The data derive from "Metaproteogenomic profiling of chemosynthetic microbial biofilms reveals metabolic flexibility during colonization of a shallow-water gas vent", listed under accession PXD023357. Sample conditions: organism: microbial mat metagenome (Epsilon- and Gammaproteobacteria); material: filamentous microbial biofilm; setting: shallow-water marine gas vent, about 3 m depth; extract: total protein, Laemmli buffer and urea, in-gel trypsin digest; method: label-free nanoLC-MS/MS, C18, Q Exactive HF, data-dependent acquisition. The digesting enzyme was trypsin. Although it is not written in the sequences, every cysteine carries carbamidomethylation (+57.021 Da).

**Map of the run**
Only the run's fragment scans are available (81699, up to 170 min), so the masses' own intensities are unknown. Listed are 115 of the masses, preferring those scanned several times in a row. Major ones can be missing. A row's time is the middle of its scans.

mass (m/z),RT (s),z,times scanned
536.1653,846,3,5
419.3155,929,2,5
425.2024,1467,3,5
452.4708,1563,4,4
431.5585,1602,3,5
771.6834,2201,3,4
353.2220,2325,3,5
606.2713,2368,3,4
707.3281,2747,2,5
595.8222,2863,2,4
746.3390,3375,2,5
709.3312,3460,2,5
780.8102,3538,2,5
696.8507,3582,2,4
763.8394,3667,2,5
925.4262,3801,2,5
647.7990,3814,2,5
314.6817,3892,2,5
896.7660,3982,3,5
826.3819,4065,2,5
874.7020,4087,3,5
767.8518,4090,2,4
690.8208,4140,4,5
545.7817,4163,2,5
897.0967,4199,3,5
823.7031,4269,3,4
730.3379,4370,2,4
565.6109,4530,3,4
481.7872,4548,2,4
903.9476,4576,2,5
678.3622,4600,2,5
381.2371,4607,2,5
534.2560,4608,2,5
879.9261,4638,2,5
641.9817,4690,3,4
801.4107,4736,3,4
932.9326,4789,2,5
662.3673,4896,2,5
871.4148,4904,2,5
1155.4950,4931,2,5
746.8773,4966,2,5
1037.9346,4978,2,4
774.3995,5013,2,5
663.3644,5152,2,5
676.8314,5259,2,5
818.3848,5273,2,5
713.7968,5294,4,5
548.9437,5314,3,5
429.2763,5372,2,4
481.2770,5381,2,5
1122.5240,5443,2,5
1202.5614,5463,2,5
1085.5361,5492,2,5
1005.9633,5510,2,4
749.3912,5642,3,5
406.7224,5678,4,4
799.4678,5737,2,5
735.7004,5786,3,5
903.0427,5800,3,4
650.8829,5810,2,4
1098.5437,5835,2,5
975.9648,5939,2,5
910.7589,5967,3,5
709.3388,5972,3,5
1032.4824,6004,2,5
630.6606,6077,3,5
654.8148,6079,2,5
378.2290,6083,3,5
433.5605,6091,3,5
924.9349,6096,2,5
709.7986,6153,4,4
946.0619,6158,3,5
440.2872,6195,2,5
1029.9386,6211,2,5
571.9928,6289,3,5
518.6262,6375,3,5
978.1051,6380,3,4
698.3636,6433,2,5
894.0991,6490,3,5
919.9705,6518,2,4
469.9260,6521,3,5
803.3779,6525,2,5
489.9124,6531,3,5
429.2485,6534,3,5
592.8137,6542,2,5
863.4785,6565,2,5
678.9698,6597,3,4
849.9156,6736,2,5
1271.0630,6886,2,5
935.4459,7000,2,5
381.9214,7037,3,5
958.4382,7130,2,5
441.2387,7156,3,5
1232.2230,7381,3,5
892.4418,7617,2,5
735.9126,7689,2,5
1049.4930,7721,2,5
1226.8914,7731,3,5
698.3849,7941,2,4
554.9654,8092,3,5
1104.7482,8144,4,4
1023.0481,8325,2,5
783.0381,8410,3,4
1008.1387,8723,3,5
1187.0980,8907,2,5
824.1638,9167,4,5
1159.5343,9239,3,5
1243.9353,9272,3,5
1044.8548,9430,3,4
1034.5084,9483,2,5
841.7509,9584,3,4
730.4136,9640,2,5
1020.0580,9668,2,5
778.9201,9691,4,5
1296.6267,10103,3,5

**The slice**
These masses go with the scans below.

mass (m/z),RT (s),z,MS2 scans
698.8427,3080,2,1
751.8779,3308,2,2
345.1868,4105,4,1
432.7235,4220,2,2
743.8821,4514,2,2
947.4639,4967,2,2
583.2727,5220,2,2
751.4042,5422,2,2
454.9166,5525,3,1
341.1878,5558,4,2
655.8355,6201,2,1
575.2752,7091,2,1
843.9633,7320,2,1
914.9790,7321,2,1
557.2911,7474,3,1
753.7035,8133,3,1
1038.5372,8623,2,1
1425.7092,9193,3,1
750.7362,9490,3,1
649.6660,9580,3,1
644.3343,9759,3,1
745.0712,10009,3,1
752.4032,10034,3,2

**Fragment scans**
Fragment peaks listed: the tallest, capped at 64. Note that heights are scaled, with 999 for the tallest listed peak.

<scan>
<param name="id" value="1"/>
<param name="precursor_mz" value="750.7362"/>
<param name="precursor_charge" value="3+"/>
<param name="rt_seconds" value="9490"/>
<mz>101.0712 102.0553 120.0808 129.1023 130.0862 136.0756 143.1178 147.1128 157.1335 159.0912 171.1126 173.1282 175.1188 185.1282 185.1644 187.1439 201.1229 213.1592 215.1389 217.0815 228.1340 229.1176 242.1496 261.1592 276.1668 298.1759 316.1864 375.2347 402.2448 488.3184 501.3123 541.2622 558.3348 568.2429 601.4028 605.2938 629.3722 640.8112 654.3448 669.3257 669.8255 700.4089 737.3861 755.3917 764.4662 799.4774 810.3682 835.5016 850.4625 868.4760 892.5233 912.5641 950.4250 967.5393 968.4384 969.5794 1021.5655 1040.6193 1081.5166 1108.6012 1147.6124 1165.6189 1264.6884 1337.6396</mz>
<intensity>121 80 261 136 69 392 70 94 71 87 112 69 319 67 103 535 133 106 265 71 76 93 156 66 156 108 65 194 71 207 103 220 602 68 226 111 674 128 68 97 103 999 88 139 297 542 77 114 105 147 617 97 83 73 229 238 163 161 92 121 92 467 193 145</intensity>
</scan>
Ions assigned:
  101.0712 imm. Q
  102.0553 imm. E
  136.0756 imm. Y
  143.1178 internal GL-CO
  157.1335 internal AL-CO
  171.1126 internal GL
  173.1282 a(2)
  175.1188 y(1)
  185.1282 internal AL
  185.1644 internal LV-CO
  201.1229 b(2)
  213.1592 internal LV
  217.0815 internal ES
  228.1340 internal NI
  242.1496 internal LQ
  402.2448 y(3)
  501.3123 y(4)
  558.3348 y(5)
  568.2429 b(5)
  629.3722 y(6)
  700.4089 y(7)
  799.4774 y(8)
  810.3682 b(7)
  912.5641 y(9)
  950.4250 b(9)-H2O
  968.4384 b(9)
  969.5794 y(10)
  1040.6193 y(11)
  1081.5166 b(10)
  1337.6396 b(13)
Peptide candidates: {"ISGYM[Oxidation]LESALQAGLVAAGVNIR via the M+1 peak": 0.99}

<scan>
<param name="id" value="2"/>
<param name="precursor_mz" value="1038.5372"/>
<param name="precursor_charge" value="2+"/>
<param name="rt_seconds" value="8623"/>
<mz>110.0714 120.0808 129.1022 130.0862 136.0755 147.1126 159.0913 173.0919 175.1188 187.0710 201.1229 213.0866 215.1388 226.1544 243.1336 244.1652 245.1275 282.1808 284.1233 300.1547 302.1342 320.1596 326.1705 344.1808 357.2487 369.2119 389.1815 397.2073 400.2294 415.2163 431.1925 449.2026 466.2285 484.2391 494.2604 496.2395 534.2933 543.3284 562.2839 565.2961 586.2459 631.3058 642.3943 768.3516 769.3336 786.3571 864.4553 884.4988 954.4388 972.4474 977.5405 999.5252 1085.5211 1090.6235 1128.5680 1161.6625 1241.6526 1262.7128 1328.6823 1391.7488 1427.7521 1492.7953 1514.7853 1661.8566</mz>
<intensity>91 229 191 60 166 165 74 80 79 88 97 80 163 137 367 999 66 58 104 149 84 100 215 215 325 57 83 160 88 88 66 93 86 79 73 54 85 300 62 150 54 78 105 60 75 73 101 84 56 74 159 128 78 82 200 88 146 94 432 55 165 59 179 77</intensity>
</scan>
Ions assigned:
  120.0808 imm. F
  129.1022 y(1)-H2O
  130.0862 y(1)-NH3
  147.1126 y(1)
  159.0913 imm. W
  173.0919 internal TA
  201.1229 internal SL
  215.1388 a(2)
  226.1544 y(2)-H2O
  243.1336 b(2)
  244.1652 y(2)
  284.1233 internal ETA-H2O
  302.1342 internal ETA
  320.1596 internal TAF
  326.1705 b(3)-H2O
  344.1808 b(3)
  357.2487 y(3)
  397.2073 b(4)-H2O
  415.2163 b(4)
  449.2026 internal ETAF
  534.2933 a(5)
  543.3284 y(4)
  562.2839 b(5)
  631.3058 b(6)-H2O
  642.3943 y(5)
  884.4988 y(7)
  999.5252 y(8)
  1128.5680 y(9)
  1241.6526 y(10)
  1328.6823 y(11)
  1427.7521 y(12)
  1514.7853 y(13)
  1661.8566 y(14)
Peptide candidates: {"IETAFSVSLEDNQVWLPK": 0.99}

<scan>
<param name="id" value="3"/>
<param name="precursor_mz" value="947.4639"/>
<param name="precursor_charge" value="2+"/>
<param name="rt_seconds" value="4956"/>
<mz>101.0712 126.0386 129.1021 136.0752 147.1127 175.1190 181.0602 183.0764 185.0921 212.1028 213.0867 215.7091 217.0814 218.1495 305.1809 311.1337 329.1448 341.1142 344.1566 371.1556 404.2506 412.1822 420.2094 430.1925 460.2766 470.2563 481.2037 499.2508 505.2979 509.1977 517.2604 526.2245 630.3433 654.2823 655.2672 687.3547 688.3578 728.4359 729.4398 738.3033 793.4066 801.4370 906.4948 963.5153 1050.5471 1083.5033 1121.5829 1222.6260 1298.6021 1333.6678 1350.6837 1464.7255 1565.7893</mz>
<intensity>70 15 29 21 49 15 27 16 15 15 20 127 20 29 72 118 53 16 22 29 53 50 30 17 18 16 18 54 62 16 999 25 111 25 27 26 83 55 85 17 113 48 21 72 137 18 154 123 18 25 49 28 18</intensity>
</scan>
Ions assigned:
  101.0712 imm. Q
  129.1021 y(1)-H2O
  136.0752 imm. Y
  147.1127 y(1)
  183.0764 b(2)-H2O
  185.0921 internal PD-CO
  213.0867 internal PD
  218.1495 y(2)
  305.1809 y(3)
  311.1337 b(3)-H2O
  329.1448 b(3)
  344.1566 internal QTN
  371.1556 internal PDSA
  412.1822 b(4)-H2O
  420.2094 y(4)
  430.1925 b(4)
  499.2508 y(5)-H2O
  517.2604 y(5)
  526.2245 b(5)-H2O
  630.3433 y(6)
  654.2823 b(6)-H2O
  655.2672 b(6)-NH3
  793.4066 y(7)
  906.4948 y(8)
  963.5153 y(9)
  1050.5471 y(10)
  1083.5033 b(11)-H2O
  1121.5829 y(11)
  1222.6260 y(12)
  1333.6678 y(13)-NH3
  1350.6837 y(13)
  1464.7255 y(14)
  1565.7893 y(15)
Peptide candidates: {"EAQTNQTASGLYIPDSAK": 0.99}

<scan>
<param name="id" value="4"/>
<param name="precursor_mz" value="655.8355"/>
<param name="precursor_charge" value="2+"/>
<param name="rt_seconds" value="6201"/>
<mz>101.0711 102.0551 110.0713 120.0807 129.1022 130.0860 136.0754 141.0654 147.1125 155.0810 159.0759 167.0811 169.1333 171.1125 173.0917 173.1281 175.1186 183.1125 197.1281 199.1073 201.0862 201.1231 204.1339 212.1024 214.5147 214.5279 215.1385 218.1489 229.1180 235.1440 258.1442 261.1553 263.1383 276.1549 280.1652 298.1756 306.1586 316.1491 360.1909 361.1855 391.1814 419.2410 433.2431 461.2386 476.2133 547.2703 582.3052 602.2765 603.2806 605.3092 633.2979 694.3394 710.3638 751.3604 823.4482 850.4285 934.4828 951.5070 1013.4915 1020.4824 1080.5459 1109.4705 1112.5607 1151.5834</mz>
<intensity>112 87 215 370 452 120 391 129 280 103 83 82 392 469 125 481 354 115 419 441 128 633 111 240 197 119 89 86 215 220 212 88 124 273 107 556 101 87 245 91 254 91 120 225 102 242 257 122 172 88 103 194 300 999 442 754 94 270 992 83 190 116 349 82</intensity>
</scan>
Ions assigned:
  102.0551 imm. E
  120.0807 imm. F
  129.1022 y(1)-H2O
  130.0860 y(1)-NH3
  136.0754 imm. Y
  147.1125 y(1)
  169.1333 internal PV-CO
  171.1125 a(2)
  197.1281 internal PV
  199.1073 b(2)
  235.1440 internal VY-CO
  258.1442 y(2)-H2O
  263.1383 internal VY
  276.1549 y(2)
  280.1652 b(3)-H2O
  298.1756 b(3)
  360.1909 internal PVY
  361.1855 internal VGFG
  391.1814 y(3)
  433.2431 a(4)
  461.2386 b(4)
  547.2703 y(5)
  605.3092 y(11)^2
  694.3394 y(6)
  751.3604 y(7)
  850.4285 y(8)
  1013.4915 y(9)
  1112.5607 y(10)
Peptide candidates: {"TPVYVGFGVDEK": 0.99}

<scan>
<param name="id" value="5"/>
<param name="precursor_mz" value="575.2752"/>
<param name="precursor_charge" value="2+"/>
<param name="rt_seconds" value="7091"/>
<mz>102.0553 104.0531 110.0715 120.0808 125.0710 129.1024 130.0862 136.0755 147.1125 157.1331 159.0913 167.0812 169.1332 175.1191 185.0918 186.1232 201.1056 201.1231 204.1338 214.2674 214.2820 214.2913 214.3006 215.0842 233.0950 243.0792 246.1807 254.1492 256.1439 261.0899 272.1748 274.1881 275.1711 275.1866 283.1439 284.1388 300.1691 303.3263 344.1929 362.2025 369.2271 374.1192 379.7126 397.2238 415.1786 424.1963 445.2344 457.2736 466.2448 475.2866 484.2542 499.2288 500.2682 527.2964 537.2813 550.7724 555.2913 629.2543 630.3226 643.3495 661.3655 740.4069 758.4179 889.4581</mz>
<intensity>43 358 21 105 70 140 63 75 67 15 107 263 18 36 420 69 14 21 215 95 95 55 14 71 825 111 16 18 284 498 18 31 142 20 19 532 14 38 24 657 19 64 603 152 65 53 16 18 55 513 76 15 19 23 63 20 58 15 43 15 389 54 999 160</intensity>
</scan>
Ions assigned:
  102.0553 a(1)
  104.0531 imm. M
  129.1024 y(1)-H2O
  130.0862 y(1)-NH3
  147.1125 y(1)
  159.0913 imm. W
  186.1232 y(2)-H2O
  201.1231 internal IS
  204.1338 y(2)
  233.0950 a(2)
  243.0792 b(2)-H2O
  256.1439 internal PW-CO
  261.0899 b(2)
  272.1748 internal WI-CO
  275.1711 y(3)
  284.1388 internal PW
  300.1691 internal WI
  344.1929 y(4)-H2O
  362.2025 y(4)
  374.1192 b(3)-H2O
  379.7126 y(7)^2
  397.2238 internal PWI
  415.1786 internal MPW
  445.2344 y(8)^2
  457.2736 y(5)-H2O
  475.2866 y(5)
  484.2542 internal PWIS
  555.2913 internal PWISA
  643.3495 y(6)-H2O
  661.3655 y(6)
  740.4069 y(7)-H2O
  758.4179 y(7)
  889.4581 y(8)
Peptide candidates: {"EMMPWISAGK": 0.99}

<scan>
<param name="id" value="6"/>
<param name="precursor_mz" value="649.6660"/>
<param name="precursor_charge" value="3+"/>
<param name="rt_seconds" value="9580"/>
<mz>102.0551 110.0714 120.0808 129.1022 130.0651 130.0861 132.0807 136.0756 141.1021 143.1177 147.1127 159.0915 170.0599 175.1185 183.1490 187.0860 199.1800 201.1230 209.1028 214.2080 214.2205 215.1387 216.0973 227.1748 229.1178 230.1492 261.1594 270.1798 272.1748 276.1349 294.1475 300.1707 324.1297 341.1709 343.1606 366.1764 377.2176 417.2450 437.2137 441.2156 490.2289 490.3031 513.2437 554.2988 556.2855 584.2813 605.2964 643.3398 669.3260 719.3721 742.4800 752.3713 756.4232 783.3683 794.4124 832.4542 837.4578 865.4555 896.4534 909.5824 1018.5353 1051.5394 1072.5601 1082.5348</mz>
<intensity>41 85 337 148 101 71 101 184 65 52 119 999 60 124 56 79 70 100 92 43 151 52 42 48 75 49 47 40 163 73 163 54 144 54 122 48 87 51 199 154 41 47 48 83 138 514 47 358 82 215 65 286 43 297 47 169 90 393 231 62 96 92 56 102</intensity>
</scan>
Ions assigned:
  110.0714 imm. H
  120.0808 imm. F
  129.1022 y(1)-H2O
  130.0861 y(1)-NH3
  147.1127 y(1)
  159.0915 imm. W
  201.1230 internal DL-CO
  209.1028 b(2)
  229.1178 internal DL
  230.1492 y(2)-CH4SO
  261.1594 internal LF
  272.1748 internal LW-CO
  276.1349 y(2)-H2O
  294.1475 y(2)
  300.1707 internal LW
  324.1297 b(3)
  341.1709 b(6)^2
  343.1606 internal LND
  366.1764 internal HDL
  377.2176 y(3)-CH4SO
  437.2137 b(4)
  441.2156 y(3)
  490.2289 internal NDLF
  490.3031 y(4)-CH4SO
  513.2437 internal HDLF
  554.2988 y(4)
  556.2855 a(5)
  584.2813 b(5)
  669.3260 y(5)
  719.3721 y(6)-CH4SO
  752.3713 b(7)
  783.3683 y(6)
  832.4542 y(7)-CH4SO
  837.4578 a(8)
  865.4555 b(8)
  896.4534 y(7)
  1018.5353 y(8)-CH4SO
  1051.5394 b(9)
  1082.5348 y(8)
Peptide candidates: {"AHDLFPALWLNDLFM[Oxidation]K": 0.80, "AHDLFPAIWLNDLFM[Oxidation]K": 0.15}
The I/L forms fit the peaks equally well.

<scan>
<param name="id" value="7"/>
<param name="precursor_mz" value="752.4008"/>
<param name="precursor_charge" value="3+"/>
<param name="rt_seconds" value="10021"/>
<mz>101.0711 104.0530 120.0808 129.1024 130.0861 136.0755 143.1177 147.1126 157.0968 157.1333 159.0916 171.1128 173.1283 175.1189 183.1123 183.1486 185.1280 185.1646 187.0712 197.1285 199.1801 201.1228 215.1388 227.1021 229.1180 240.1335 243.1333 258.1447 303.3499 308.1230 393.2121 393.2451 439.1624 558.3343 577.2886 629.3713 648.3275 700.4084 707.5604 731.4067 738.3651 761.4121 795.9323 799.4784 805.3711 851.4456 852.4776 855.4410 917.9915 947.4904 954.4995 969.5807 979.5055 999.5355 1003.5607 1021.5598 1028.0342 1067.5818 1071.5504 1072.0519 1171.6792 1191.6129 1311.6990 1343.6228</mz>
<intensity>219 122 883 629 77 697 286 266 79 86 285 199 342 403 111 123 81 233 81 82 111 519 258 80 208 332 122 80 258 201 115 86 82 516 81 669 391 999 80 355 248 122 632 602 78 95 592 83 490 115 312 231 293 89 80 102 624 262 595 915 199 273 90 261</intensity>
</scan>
Ions assigned:
  101.0711 imm. Q
  104.0530 imm. M
  129.1024 internal GV-CO
  136.0755 imm. Y
  143.1177 internal GL-CO
  157.0968 internal GV
  157.1333 internal AL-CO
  171.1128 internal GL
  173.1283 a(2)
  175.1189 y(1)
  183.1123 b(2)-H2O
  185.1280 internal AL
  201.1228 b(2)
  240.1335 b(3)-H2O
  258.1447 b(3)
  308.1230 internal SGY
  439.1624 internal SGYM
  558.3343 y(5)
  629.3713 y(6)
  700.4084 y(7)
  795.9323 y(16)^2
  799.4784 y(8)
  852.4776 y(17)^2
  917.9915 y(18)^2
  969.5807 y(10)
  1028.0342 y(20)^2
  1071.5504 y(21)^2
  1072.0519 y(21)^2 isotope
  1343.6228 b(13)
Peptide candidates: {"ISGYMLESALQAGLVAAGVNIR with a sodium ion in place of a proton (+21.982 Da) (unlocalised)": 0.90}

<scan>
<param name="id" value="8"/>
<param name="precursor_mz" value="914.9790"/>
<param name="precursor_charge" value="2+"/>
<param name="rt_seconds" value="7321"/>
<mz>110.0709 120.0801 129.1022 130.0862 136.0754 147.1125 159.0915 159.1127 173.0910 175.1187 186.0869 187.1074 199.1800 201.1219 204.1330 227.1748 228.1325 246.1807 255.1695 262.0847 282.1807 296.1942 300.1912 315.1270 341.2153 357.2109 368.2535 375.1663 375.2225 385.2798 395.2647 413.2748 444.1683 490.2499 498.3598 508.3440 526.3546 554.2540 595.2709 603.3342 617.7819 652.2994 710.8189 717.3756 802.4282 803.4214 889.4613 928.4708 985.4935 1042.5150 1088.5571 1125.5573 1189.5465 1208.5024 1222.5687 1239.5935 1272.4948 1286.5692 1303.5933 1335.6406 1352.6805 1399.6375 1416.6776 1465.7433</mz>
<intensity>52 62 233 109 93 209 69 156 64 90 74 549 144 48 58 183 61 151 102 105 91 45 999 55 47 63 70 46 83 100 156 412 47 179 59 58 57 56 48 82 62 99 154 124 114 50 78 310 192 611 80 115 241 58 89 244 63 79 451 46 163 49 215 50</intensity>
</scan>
Ions assigned:
  129.1022 y(1)-H2O
  130.0862 y(1)-NH3
  147.1125 y(1)
  159.1127 a(2)
  187.1074 b(2)
  199.1800 internal IL-CO
  227.1748 internal IL
  228.1325 internal LN
  246.1807 y(2)
  262.0847 internal NM[Oxidation]
  282.1807 b(3)-H2O
  300.1912 b(3)
  341.2153 internal LLN
  357.2109 y(3)-H2O
  375.1663 internal LNM[Oxidation]
  375.2225 y(3)
  385.2798 a(4)
  395.2647 b(4)-H2O
  413.2748 b(4)
  490.2499 y(4)
  508.3440 b(5)-H2O
  526.3546 b(5)
  554.2540 internal PNNLD
  603.3342 y(5)
  652.2994 y(12)^2
  717.3756 y(6)
  928.4708 y(8)
  985.4935 y(9)
  1042.5150 y(10)
  1125.5573 y(11)-CH4SO
  1189.5465 y(11)
  1239.5935 y(12)-CH4SO
  1286.5692 y(12)-NH3
  1303.5933 y(12)
  1352.6805 y(13)-CH4SO
  1399.6375 y(13)-NH3
  1416.6776 y(13)
Peptide candidates: {"SVILLNM[Oxidation]GGPNNLDEVK": 0.99}

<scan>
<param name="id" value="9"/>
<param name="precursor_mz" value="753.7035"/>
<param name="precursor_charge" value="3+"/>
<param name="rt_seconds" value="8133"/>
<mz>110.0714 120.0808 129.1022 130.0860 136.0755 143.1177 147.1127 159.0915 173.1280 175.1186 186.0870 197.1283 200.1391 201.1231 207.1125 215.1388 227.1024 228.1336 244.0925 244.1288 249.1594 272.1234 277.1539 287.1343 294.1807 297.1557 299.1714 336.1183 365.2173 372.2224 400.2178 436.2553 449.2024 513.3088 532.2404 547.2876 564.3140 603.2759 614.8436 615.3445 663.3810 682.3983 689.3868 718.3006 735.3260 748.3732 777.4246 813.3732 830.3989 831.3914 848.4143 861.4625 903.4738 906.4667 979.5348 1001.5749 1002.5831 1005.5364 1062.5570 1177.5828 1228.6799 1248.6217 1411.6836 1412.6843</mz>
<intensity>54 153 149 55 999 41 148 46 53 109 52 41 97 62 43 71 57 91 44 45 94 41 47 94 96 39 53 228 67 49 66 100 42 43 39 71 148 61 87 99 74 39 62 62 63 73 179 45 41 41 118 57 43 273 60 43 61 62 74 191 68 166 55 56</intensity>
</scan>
Ions assigned:
  120.0808 imm. F
  129.1022 y(1)-H2O
  130.0860 y(1)-NH3
  136.0755 imm. Y
  147.1127 y(1)
  186.0870 internal AN
  197.1283 internal LT-H2O
  200.1391 internal NI-CO
  215.1388 internal LT
  228.1336 internal NI
  244.0925 internal EN
  272.1234 internal N[Deamidated]GV
  277.1539 y(2)-NH3
  287.1343 internal TAN
  294.1807 y(2)
  299.1714 internal ANI
  336.1183 b(3)
  365.2173 y(3)
  400.2178 internal LTAN
  436.2553 y(4)
  449.2024 b(4)
  532.2404 b(5)-H2O
  547.2876 y(5)-NH3
  564.3140 y(5)
  603.2759 b(6)-H2O
  663.3810 y(6)
  718.3006 b(7)-NH3
  735.3260 b(7)
  777.4246 y(7)
  830.3989 b(8)-H2O
  831.3914 b(8)-NH3
  848.4143 b(8)
  906.4667 y(8)
  1005.5364 y(9)
  1062.5570 y(10)
  1177.5828 y(11)
  1248.6217 y(12)
  1411.6836 y(13)
  1412.6843 y(13) isotope
Peptide candidates: {"DGYLTANIYAN[Deamidated]GVENVQAAFK": 0.99}

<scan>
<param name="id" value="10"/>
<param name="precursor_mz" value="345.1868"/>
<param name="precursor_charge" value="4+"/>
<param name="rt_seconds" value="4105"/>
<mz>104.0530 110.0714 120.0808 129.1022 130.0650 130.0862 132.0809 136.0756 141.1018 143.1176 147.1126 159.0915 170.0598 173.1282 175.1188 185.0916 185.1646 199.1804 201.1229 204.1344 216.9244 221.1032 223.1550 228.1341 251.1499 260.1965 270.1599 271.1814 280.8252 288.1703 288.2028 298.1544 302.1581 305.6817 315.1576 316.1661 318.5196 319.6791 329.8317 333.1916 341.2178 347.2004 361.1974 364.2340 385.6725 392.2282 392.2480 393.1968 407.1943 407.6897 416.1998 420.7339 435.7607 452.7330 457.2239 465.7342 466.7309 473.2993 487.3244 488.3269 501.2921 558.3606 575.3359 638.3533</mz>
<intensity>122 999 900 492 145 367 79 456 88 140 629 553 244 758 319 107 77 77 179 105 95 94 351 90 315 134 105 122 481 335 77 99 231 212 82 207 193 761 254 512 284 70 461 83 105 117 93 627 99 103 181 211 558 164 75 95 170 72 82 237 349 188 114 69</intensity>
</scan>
Ions assigned:
  104.0530 imm. M
  110.0714 imm. H
  120.0808 imm. F
  129.1022 y(1)-H2O
  130.0862 y(1)-NH3
  147.1126 y(1)
  159.0915 imm. W
  223.1550 a(2)
  251.1499 b(2)
  316.1661 y(2)-NH3
  319.6791 b(5)^2
  333.1916 y(2)
  364.2340 b(3)
  393.1968 b(6)^2
  466.7309 b(7)^2
  473.2993 a(4)
  501.2921 b(4)
  575.3359 y(4)-H2O
  638.3533 b(5)
Peptide candidates: {"HILHHM[Oxidation]FIWK": 0.99}

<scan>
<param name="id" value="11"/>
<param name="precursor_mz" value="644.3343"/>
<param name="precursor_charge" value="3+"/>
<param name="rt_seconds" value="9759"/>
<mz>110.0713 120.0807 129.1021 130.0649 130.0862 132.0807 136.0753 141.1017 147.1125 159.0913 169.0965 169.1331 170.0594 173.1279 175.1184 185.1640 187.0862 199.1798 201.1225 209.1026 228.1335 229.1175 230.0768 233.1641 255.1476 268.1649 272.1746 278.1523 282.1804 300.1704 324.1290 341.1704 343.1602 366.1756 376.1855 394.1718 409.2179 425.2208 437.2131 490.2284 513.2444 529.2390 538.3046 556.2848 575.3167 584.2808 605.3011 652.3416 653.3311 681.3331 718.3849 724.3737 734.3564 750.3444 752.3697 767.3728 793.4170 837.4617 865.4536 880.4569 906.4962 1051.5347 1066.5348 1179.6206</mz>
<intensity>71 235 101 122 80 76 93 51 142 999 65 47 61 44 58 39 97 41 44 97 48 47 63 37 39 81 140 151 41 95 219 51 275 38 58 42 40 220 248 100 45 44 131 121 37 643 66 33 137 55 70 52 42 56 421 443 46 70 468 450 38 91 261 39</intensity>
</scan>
Ions assigned:
  110.0713 imm. H
  120.0807 imm. F
  129.1021 y(1)-H2O
  130.0862 y(1)-NH3
  141.1017 internal PA-CO
  147.1125 y(1)
  159.0913 imm. W
  169.0965 internal PA
  201.1225 internal DL-CO
  209.1026 b(2)
  228.1335 internal LN
  229.1175 internal DL
  230.0768 internal ND
  272.1746 internal LW-CO
  278.1523 y(2)
  282.1804 internal PAL
  300.1704 internal LW
  324.1290 b(3)
  341.1704 b(6)^2
  343.1602 internal LND
  366.1756 internal HDL
  376.1855 internal DLF
  409.2179 a(4)
  425.2208 y(3)
  437.2131 b(4)
  490.2284 internal NDLF
  513.2444 internal HDLF
  529.2390 internal WLND
  538.3046 y(4)
  556.2848 a(5)
  584.2808 b(5)
  653.3311 y(5)
  681.3331 b(6)
  724.3737 a(7)
  734.3564 b(7)-H2O
  750.3444 y(6)-NH3
  752.3697 b(7)
  767.3728 y(6)
  837.4617 a(8)
  865.4536 b(8)
  880.4569 y(7)
  1051.5347 b(9)
  1066.5348 y(8)
  1179.6206 y(9)
Peptide candidates: {"AHDLFPALWLNDLFMK": 0.80, "AHDLFPAIWLNDLFMK": 0.15}
The I/L forms fit the peaks equally well.

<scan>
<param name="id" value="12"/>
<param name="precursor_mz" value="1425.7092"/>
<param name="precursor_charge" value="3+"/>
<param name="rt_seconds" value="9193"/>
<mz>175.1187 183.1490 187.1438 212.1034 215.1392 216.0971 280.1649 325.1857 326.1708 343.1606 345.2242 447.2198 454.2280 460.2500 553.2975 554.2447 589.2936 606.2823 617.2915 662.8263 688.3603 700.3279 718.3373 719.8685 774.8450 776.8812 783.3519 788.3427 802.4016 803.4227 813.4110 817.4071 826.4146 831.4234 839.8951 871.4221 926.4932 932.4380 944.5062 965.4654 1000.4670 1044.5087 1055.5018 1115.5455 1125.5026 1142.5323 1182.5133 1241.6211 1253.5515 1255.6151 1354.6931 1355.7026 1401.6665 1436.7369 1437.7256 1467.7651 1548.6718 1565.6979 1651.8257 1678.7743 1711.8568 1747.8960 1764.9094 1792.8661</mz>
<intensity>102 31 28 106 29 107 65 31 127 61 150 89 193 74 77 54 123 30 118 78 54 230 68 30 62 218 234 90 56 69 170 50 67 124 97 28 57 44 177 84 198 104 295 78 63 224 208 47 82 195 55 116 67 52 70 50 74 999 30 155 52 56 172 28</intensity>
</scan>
Ions assigned:
  325.1857 b(6)^2
  343.1606 internal GTSP
  776.8812 y(15)^2
  817.4071 y(16)-H2O^2
  826.4146 y(16)^2
  944.5062 b(18)-NH3^2
  1437.7256 y(14)
  1651.8257 y(16)
  1792.8661 b(34)-NH3^2
Peptide candidates: {"VLHIDAASLKPQVTWGTSPEMVQPVDGRVPDPAAESDPVK with a calcium ion in place of two protons (+37.947 Da); the site is not settled": 0.40, "MLSSSKPDPSGKADYQCLRSPLDLVHHM[Oxidation]GAYESLILSR": 0.15}
Different peptides fit this precursor.

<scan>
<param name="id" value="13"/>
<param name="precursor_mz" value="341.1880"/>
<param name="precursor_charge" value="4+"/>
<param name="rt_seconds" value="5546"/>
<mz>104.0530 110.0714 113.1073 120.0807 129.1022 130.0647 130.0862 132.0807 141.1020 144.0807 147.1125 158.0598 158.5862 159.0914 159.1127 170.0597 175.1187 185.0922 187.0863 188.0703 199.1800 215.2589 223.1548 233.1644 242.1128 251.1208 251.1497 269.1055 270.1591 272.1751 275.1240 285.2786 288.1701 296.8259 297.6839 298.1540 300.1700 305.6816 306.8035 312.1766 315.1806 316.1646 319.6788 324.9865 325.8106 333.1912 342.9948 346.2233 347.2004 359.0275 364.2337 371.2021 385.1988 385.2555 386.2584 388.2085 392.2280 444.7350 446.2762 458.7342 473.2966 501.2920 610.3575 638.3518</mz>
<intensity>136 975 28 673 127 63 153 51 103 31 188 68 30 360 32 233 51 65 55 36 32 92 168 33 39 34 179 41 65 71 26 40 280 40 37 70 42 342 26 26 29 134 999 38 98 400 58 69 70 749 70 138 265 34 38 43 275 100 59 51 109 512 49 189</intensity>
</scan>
Relative to scan 10, this peptide measures about 16.00 Da lighter. Shared peaks include scan 10's b(2), b(3), b(4), b(5), b(5)^2, y(1) and y(2). Moved by the same mass, divided by the ion's charge: scan 10's b(6)^2 to 385.1988, b(7)^2 to 458.7342.
Ions assigned:
  104.0530 imm. M
  110.0714 imm. H
  120.0807 imm. F
  129.1022 y(1)-H2O
  130.0862 y(1)-NH3
  147.1125 y(1)
  158.5862 y(2)-NH3^2
  159.0914 imm. W
  223.1548 a(2)
  251.1497 b(2)
  269.1055 internal HM
  272.1751 internal IW-CO
  275.1240 internal HH
  300.1700 internal IW
  315.1806 y(2)-H2O
  316.1646 y(2)-NH3
  319.6788 b(5)^2
  333.1912 y(2)
  346.2233 b(3)-H2O
  364.2337 b(3)
  371.2021 y(8)^3
  385.1988 b(6)^2
  388.2085 internal LHH
  446.2762 y(3)
  458.7342 b(7)^2
  473.2966 a(4)
  501.2920 b(4)
  610.3575 a(5)
  638.3518 b(5)
Peptide candidates: {"HILHHMFIWK": 0.99}

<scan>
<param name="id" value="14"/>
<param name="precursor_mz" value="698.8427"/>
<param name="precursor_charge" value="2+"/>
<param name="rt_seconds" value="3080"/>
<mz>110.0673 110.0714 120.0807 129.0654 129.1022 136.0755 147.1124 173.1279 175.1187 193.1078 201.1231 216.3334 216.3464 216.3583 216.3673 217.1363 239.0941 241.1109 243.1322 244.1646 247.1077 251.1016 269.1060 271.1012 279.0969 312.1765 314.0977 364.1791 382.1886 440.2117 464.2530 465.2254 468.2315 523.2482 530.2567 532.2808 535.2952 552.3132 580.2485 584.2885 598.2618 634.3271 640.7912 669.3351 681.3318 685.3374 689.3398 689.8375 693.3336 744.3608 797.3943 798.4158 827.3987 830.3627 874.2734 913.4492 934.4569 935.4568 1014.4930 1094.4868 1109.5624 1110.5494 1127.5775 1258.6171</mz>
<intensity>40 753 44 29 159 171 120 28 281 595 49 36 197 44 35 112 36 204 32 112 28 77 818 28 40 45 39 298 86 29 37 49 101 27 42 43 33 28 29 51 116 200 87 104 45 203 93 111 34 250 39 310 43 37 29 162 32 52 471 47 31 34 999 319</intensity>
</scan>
Ions assigned:
  110.0714 imm. H
  175.1187 y(1)
  241.1109 a(2)
  269.1060 b(2)
  312.1765 y(2)
  364.1791 b(3)-H2O
  382.1886 b(3)
  465.2254 b(4)-H2O
  580.2485 b(5)-H2O
  584.2885 y(5)
  598.2618 b(5)
  685.3374 y(6)
  689.3398 prec-H2O^2
  689.8375 prec-H2O^2 isotope
  693.3336 b(6)-H2O
  798.4158 y(7)
  913.4492 y(8)
  1014.4930 y(9)
  1109.5624 y(10)-H2O
  1110.5494 y(10)-NH3
  1127.5775 y(10)
  1258.6171 y(11)
Peptide candidates: {"HMLTDITGNTHR via the M+1 peak": 0.99}

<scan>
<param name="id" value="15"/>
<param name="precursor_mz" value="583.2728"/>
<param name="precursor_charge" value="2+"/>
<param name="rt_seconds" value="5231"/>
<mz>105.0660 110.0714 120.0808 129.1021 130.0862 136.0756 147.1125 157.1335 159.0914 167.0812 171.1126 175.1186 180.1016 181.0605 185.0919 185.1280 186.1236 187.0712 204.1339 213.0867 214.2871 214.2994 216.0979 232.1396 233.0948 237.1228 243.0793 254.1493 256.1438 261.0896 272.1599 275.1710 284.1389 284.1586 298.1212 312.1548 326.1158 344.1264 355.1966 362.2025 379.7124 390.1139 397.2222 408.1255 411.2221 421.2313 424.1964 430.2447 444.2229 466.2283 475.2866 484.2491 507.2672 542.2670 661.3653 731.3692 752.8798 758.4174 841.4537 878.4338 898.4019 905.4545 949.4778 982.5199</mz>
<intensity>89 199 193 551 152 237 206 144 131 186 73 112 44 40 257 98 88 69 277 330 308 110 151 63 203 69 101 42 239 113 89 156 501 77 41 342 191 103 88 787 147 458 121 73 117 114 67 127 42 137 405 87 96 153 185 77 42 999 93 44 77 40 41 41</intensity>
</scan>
Against scan 5, the neutral mass is about 16.00 Da heavier. Shared peaks include scan 5's y(1), y(2), y(3), y(4), y(5), y(6), y(7) and y(7)^2. Shifted by that mass: scan 5's y(8) to 905.4545.
Ions assigned:
  129.1021 y(1)-H2O
  130.0862 y(1)-NH3
  147.1125 y(1)
  159.0914 imm. W
  186.1236 y(2)-H2O
  204.1339 y(2)
  216.0979 internal SAG
  233.0948 a(2)
  243.0793 b(2)-H2O
  254.1493 internal ISA-H2O
  256.1438 internal PW-CO
  261.0896 b(2)
  272.1599 internal ISA
  275.1710 y(3)
  284.1389 internal PW
  344.1264 b(3)-CH4SO
  362.2025 y(4)
  379.7124 y(7)^2
  390.1139 b(3)-H2O
  397.2222 internal PWI
  408.1255 b(3)
  444.2229 y(8)-H2O^2
  475.2866 y(5)
  661.3653 y(6)
  758.4174 y(7)
  841.4537 y(8)-CH4SO
  905.4545 y(8)
Peptide candidates: {"EMM[Oxidation]PWISAGK": 0.99}

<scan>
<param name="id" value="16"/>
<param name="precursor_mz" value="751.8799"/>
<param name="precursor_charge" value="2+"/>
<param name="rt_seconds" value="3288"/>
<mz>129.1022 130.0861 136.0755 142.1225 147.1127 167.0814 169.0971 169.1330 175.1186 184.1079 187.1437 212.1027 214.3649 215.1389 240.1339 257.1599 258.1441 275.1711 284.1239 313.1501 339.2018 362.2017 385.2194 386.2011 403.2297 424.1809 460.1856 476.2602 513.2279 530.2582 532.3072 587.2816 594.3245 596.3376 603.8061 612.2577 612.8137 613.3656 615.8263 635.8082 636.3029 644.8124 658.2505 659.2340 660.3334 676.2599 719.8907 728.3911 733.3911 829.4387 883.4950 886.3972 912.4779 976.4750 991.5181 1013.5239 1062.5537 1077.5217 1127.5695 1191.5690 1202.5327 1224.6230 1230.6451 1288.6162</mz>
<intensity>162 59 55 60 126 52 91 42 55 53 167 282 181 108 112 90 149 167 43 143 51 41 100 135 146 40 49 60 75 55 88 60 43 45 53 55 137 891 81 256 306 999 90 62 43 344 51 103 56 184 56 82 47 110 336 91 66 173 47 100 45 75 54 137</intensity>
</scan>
Ions assigned:
  129.1022 y(1)-H2O
  130.0861 y(1)-NH3
  147.1127 y(1)
  184.1079 internal PN-CO
  187.1437 a(2)
  212.1027 internal PN
  215.1389 b(2)
  257.1599 y(2)-H2O
  258.1441 y(2)-NH3
  275.1711 y(2)
  313.1501 internal TPN
  339.2018 internal PLQ
  385.2194 y(3)-H2O
  386.2011 y(3)-NH3
  403.2297 y(3)
  460.1856 internal PNTM[Oxidation]
  530.2582 y(9)-H2O^2
  587.2816 y(10)-H2O^2
  596.3376 y(5)-NH3
  612.8137 y(11)-CH4SO^2
  613.3656 y(5)
  635.8082 y(11)-H2O^2
  636.3029 y(11)-NH3^2
  644.8124 y(11)^2
  676.2599 internal PNTM[Oxidation]TD
  728.3911 y(6)
  829.4387 y(7)
  912.4779 y(8)-CH4SO
  976.4750 y(8)
  1013.5239 y(9)-CH4SO
  1077.5217 y(9)
  1127.5695 y(10)-CH4SO
  1191.5690 y(10)
  1224.6230 y(11)-CH4SO
  1288.6162 y(11)
Peptide candidates: {"LTPNTM[Oxidation]TDPLQQK": 0.99}

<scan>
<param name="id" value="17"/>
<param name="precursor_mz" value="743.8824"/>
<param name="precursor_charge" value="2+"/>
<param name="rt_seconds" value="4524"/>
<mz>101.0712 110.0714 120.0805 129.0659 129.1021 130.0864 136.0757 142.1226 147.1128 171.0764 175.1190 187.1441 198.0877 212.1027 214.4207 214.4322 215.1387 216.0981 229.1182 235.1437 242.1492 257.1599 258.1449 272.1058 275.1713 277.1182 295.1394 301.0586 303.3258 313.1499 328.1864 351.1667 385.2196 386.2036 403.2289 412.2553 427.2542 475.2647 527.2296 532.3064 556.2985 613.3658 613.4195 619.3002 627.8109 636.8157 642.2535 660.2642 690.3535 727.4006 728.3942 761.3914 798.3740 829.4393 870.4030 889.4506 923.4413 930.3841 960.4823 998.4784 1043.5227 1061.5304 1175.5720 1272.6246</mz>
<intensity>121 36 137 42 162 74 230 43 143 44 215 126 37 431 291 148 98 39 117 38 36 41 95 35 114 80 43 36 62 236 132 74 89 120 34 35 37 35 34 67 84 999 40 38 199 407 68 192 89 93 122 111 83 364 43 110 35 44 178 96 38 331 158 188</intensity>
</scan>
Relative to scan 16, this peptide measures about 16.00 Da lighter. Recurring here: scan 16's b(2), y(1), y(2), y(3), y(5), y(6) and y(7). Shifted by that mass, divided by the ion's charge: scan 16's y(8) to 960.4823, y(9) to 1061.5304, y(10) to 1175.5720, y(11) to 1272.6246, y(11)^2 to 636.8157.
Ions assigned:
  101.0712 imm. Q
  129.1021 y(1)-H2O
  130.0864 y(1)-NH3
  147.1128 y(1)
  187.1441 a(2)
  198.0877 internal NT-H2O
  212.1027 internal PN
  215.1387 b(2)
  216.0981 internal NT
  242.1492 internal LQ
  257.1599 y(2)-H2O
  258.1449 y(2)-NH3
  275.1713 y(2)
  295.1394 internal TPN-H2O
  313.1499 internal TPN
  385.2196 y(3)-H2O
  386.2036 y(3)-NH3
  403.2289 y(3)
  613.3658 y(5)
  627.8109 y(11)-H2O^2
  636.8157 y(11)^2
  660.2642 internal PNTMTD
  728.3942 y(6)
  829.4393 y(7)
  960.4823 y(8)
  1043.5227 y(9)-H2O
  1061.5304 y(9)
  1175.5720 y(10)
  1272.6246 y(11)
Peptide candidates: {"LTPNTMTDPLQQK": 0.99}

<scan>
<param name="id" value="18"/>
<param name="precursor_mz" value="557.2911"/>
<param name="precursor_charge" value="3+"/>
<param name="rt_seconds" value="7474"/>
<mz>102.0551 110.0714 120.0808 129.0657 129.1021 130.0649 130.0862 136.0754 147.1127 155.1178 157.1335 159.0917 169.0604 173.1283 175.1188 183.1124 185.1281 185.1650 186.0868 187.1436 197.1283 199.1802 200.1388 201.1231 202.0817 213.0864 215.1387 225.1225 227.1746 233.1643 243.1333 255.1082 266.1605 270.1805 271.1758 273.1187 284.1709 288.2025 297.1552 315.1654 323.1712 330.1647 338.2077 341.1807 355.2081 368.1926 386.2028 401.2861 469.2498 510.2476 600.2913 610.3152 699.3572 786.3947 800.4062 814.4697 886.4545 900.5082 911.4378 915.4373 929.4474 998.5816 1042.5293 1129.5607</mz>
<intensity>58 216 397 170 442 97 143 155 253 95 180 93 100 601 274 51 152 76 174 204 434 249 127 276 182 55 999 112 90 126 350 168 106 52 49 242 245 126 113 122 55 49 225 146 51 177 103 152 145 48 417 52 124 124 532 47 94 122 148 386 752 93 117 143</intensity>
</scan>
Ions assigned:
  102.0551 a(1)
  110.0714 imm. H
  129.1021 y(1)-H2O
  130.0862 y(1)-NH3
  147.1127 y(1)
  157.1335 internal IA-CO
  173.1283 internal SI-CO
  183.1124 internal SI-H2O
  185.1281 internal IA
  186.0868 internal AN
  199.1802 internal II-CO
  201.1231 internal SI
  202.0817 internal NS
  215.1387 a(2)
  225.1225 b(2)-H2O
  227.1746 internal II
  243.1333 b(2)
  255.1082 internal ANS-H2O
  266.1605 y(2)-H2O
  273.1187 internal ANS
  284.1709 y(2)
  297.1552 internal NSI-H2O
  315.1654 internal NSI
  330.1647 internal SIE
  338.2077 b(3)-H2O
  355.2081 y(3)
  386.2028 internal IANS
  469.2498 y(4)
  600.2913 y(5)
  610.3152 b(6)-H2O
  699.3572 y(6)
  800.4062 y(7)
  911.4378 y(8)-H2O
  929.4474 y(8)
  1042.5293 y(9)
  1129.5607 y(10)
Peptide candidates: {"EIIANSIETVMNAHK": 0.99}

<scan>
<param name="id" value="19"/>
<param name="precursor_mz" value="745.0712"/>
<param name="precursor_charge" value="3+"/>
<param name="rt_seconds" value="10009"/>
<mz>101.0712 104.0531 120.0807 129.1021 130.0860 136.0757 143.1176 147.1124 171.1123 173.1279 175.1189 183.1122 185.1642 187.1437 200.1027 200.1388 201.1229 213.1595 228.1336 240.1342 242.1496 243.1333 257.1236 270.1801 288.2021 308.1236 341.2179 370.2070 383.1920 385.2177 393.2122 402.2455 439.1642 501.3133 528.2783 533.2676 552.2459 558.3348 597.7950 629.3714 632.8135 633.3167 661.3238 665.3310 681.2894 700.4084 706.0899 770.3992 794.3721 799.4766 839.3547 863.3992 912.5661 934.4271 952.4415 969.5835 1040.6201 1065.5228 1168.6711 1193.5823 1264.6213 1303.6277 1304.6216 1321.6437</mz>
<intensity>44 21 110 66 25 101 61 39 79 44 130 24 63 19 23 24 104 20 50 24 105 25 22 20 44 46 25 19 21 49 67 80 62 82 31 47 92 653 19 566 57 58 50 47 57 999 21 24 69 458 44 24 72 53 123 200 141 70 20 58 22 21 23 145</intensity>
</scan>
Relative to scan 7, the neutral mass is about 21.99 Da lighter. Shared peaks include that scan's b(2), y(1), y(5), y(6), y(7), y(8) and y(10). Moved by the same mass: scan 7's b(13) to 1321.6437.
Ions assigned:
  101.0712 imm. Q
  104.0531 imm. M
  136.0757 imm. Y
  143.1176 internal GL-CO
  171.1123 internal GL
  173.1279 a(2)
  175.1189 y(1)
  183.1122 b(2)-H2O
  185.1642 internal LV-CO
  200.1027 internal QA
  200.1388 internal NI-CO
  201.1229 b(2)
  213.1595 internal LV
  228.1336 internal NI
  240.1342 b(3)-H2O
  242.1496 internal LQ
  243.1333 internal LE
  257.1236 internal QAG
  270.1801 internal GLV
  288.2021 y(2)
  308.1236 internal SGY
  341.2179 internal AGLV
  370.2070 internal LQAG
  385.2177 y(3)-NH3
  402.2455 y(3)
  439.1642 internal SGYM
  501.3133 y(4)
  552.2459 b(5)
  558.3348 y(5)
  629.3714 y(6)
  665.3310 b(6)
  700.4084 y(7)
  794.3721 b(7)
  799.4766 y(8)
  863.3992 b(8)-H2O
  912.5661 y(9)
  934.4271 b(9)-H2O
  952.4415 b(9)
  969.5835 y(10)
  1040.6201 y(11)
  1065.5228 b(10)
  1168.6711 y(12)
  1193.5823 b(11)
  1264.6213 b(12)
  1303.6277 b(13)-H2O
  1304.6216 b(13)-NH3
  1321.6437 b(13)
Peptide candidates: {"ISGYMLESALQAGLVAAGVNIR": 0.99}

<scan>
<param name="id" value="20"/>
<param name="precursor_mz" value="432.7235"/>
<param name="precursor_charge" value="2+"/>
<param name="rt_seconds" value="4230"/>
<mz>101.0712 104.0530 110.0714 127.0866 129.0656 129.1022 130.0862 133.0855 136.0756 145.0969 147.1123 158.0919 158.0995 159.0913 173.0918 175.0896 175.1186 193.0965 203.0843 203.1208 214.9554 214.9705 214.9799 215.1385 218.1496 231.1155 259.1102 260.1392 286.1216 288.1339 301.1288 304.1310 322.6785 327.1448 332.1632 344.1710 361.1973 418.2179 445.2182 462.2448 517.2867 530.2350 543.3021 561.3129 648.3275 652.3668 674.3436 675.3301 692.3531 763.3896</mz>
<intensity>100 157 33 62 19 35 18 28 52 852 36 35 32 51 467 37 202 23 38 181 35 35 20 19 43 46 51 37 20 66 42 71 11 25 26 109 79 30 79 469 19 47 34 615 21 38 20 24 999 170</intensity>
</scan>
Ions assigned:
  104.0530 imm. M
  145.0969 a(2)
  158.0919 y(1)-NH3
  159.0913 imm. W
  173.0918 b(2)
  175.0896 internal AM-CO
  175.1186 y(1)
  203.0843 internal AM
  203.1208 internal MV-CO
  231.1155 internal MV
  260.1392 internal TW-CO
  286.1216 b(3)-H2O
  288.1339 internal TW
  304.1310 b(3)
  332.1632 internal MVT
  344.1710 y(2)-NH3
  361.1973 y(2)
  445.2182 y(3)-NH3
  462.2448 y(3)
  543.3021 y(4)-H2O
  561.3129 y(4)
  674.3436 y(5)-H2O
  675.3301 y(5)-NH3
  692.3531 y(5)
  763.3896 y(6)
Peptide candidates: {"TAMVTWR": 0.99}

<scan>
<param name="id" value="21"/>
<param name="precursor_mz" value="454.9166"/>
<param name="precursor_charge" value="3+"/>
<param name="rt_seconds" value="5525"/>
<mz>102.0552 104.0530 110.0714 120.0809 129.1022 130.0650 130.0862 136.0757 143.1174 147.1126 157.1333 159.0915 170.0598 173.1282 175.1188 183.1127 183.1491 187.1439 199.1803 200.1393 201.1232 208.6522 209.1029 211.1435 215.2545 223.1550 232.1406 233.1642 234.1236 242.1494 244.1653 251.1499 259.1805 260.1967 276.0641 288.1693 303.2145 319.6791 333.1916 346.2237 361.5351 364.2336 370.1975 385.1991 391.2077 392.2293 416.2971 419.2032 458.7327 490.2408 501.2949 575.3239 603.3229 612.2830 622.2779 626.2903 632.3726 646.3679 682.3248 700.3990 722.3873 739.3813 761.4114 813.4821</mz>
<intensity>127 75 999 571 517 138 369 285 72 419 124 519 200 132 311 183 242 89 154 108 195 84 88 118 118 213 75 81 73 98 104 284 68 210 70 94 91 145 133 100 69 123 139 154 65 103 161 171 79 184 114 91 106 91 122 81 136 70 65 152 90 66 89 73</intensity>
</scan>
Ions assigned:
  104.0530 imm. M
  110.0714 imm. H
  120.0809 imm. F
  129.1022 y(1)-H2O
  130.0862 y(1)-NH3
  147.1126 y(1)
  159.0915 imm. W
  223.1550 a(2)
  251.1499 b(2)
  319.6791 b(5)^2
  333.1916 y(2)
  346.2237 b(3)-H2O
  364.2336 b(3)
  385.1991 b(6)^2
  458.7327 b(7)^2
  501.2949 b(4)
Peptide candidates: {"HILHHMFIWK via the M+1 peak": 0.99}

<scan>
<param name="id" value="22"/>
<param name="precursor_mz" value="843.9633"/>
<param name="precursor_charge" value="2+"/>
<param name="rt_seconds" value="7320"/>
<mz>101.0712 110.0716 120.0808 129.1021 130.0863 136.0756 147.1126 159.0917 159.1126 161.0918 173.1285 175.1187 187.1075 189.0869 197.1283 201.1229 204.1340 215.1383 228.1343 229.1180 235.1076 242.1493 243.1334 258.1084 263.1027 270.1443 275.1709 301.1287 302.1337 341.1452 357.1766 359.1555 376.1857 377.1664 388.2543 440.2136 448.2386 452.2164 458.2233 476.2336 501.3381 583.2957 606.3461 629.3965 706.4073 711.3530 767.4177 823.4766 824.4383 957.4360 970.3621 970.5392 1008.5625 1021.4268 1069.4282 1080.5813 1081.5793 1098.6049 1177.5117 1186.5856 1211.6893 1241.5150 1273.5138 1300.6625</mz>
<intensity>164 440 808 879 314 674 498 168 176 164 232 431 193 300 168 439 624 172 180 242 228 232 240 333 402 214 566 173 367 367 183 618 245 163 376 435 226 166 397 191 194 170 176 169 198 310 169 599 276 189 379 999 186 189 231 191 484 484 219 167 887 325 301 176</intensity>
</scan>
Ions assigned:
  101.0712 imm. Q
  110.0716 imm. H
  120.0808 imm. F
  129.1021 y(1)-H2O
  130.0863 y(1)-NH3
  147.1126 y(1)
  161.0918 a(2)
  173.1285 internal TV-CO
  187.1075 y(2)-NH3
  189.0869 b(2)
  201.1229 internal TV
  204.1340 y(2)
  242.1493 internal IQ
  258.1084 b(3)-H2O
  275.1709 y(3)
  359.1555 b(4)-H2O
  377.1664 b(4)
  388.2543 y(4)
  448.2386 a(5)
  458.2233 b(5)-H2O
  476.2336 b(5)
  501.3381 y(5)
  606.3461 y(11)^2
  629.3965 y(6)
  706.4073 y(13)^2
  823.4766 y(8)
  970.5392 y(9)
  1081.5793 y(10)-NH3
  1098.6049 y(10)
  1186.5856 b(11)
  1211.6893 y(11)
Peptide candidates: {"TSSTVIQFGHQILAGK": 0.99}

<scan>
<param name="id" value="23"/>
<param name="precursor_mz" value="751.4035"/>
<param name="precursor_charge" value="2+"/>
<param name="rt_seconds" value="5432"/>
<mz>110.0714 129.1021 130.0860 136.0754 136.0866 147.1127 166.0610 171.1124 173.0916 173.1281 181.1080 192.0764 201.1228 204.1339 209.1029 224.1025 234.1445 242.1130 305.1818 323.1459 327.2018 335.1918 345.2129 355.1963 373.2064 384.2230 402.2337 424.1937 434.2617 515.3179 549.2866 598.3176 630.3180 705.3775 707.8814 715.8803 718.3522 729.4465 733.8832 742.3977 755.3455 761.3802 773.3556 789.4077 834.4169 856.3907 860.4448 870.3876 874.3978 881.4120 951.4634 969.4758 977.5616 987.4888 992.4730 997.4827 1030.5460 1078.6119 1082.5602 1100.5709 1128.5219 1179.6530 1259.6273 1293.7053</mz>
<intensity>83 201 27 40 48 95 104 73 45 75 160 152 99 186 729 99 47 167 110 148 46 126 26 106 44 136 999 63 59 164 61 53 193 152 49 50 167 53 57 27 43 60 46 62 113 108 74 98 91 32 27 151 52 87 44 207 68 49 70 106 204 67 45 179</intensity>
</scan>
Ions assigned:
  110.0714 imm. H
  129.1021 y(1)-H2O
  130.0860 y(1)-NH3
  147.1127 y(1)
  181.1080 a(2)
  204.1339 y(2)
  209.1029 b(2)
  305.1818 y(3)
  323.1459 b(3)
  384.2230 y(4)-H2O
  402.2337 y(4)
  424.1937 b(4)
  515.3179 y(5)
  715.8803 y(13)^2
  729.4465 y(7)
  742.3977 prec-H2O^2
  755.3455 b(7)-H2O
  773.3556 b(7)
  856.3907 b(8)-H2O
  874.3978 b(8)
  969.4758 b(9)-H2O
  977.5616 y(9)
  987.4888 b(9)
  1078.6119 y(10)
  1082.5602 b(10)-H2O
  1100.5709 b(10)
  1179.6530 y(11)
  1293.7053 y(12)
Peptide candidates: {"AHNTTTFTIIPTGK": 0.99}

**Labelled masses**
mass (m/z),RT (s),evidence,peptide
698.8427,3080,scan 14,HMLTDITGNTHR via the M+1 peak
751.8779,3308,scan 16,LTPNTM[Oxidation]TDPLQQK
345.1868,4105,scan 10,HILHHM[Oxidation]FIWK
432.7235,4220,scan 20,TAMVTWR
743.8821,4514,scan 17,LTPNTMTDPLQQK
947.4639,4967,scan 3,EAQTNQTASGLYIPDSAK
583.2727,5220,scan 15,EMM[Oxidation]PWISAGK
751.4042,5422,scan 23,AHNTTTFTIIPTGK
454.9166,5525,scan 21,HILHHMFIWK via the M+1 peak
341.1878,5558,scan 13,HILHHMFIWK
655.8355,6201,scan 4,TPVYVGFGVDEK
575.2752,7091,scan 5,EMMPWISAGK
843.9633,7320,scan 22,TSSTVIQFGHQILAGK
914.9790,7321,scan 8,SVILLNM[Oxidation]GGPNNLDEVK
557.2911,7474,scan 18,EIIANSIETVMNAHK
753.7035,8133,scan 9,DGYLTANIYAN[Deamidated]GVENVQAAFK
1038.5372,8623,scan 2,IETAFSVSLEDNQVWLPK
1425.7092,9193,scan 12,"VLHIDAASLKPQVTWGTSPEMVQPVDGRVPDPAAESDPVK, carrying a calcium ion in place of two protons (+37.947 Da) at an undetermined site (only a guess)"
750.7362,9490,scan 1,ISGYM[Oxidation]LESALQAGLVAAGVNIR via the M+1 peak
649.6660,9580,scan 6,AHDLFPALWLNDLFM[Oxidation]K (I or L uncertain)
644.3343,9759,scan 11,AHDLFPALWLNDLFMK (I or L uncertain)
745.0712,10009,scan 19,ISGYMLESALQAGLVAAGVNIR
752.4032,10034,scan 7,ISGYMLESALQAGLVAAGVNIR + a sodium ion in place of a proton (+21.982 Da) (site open)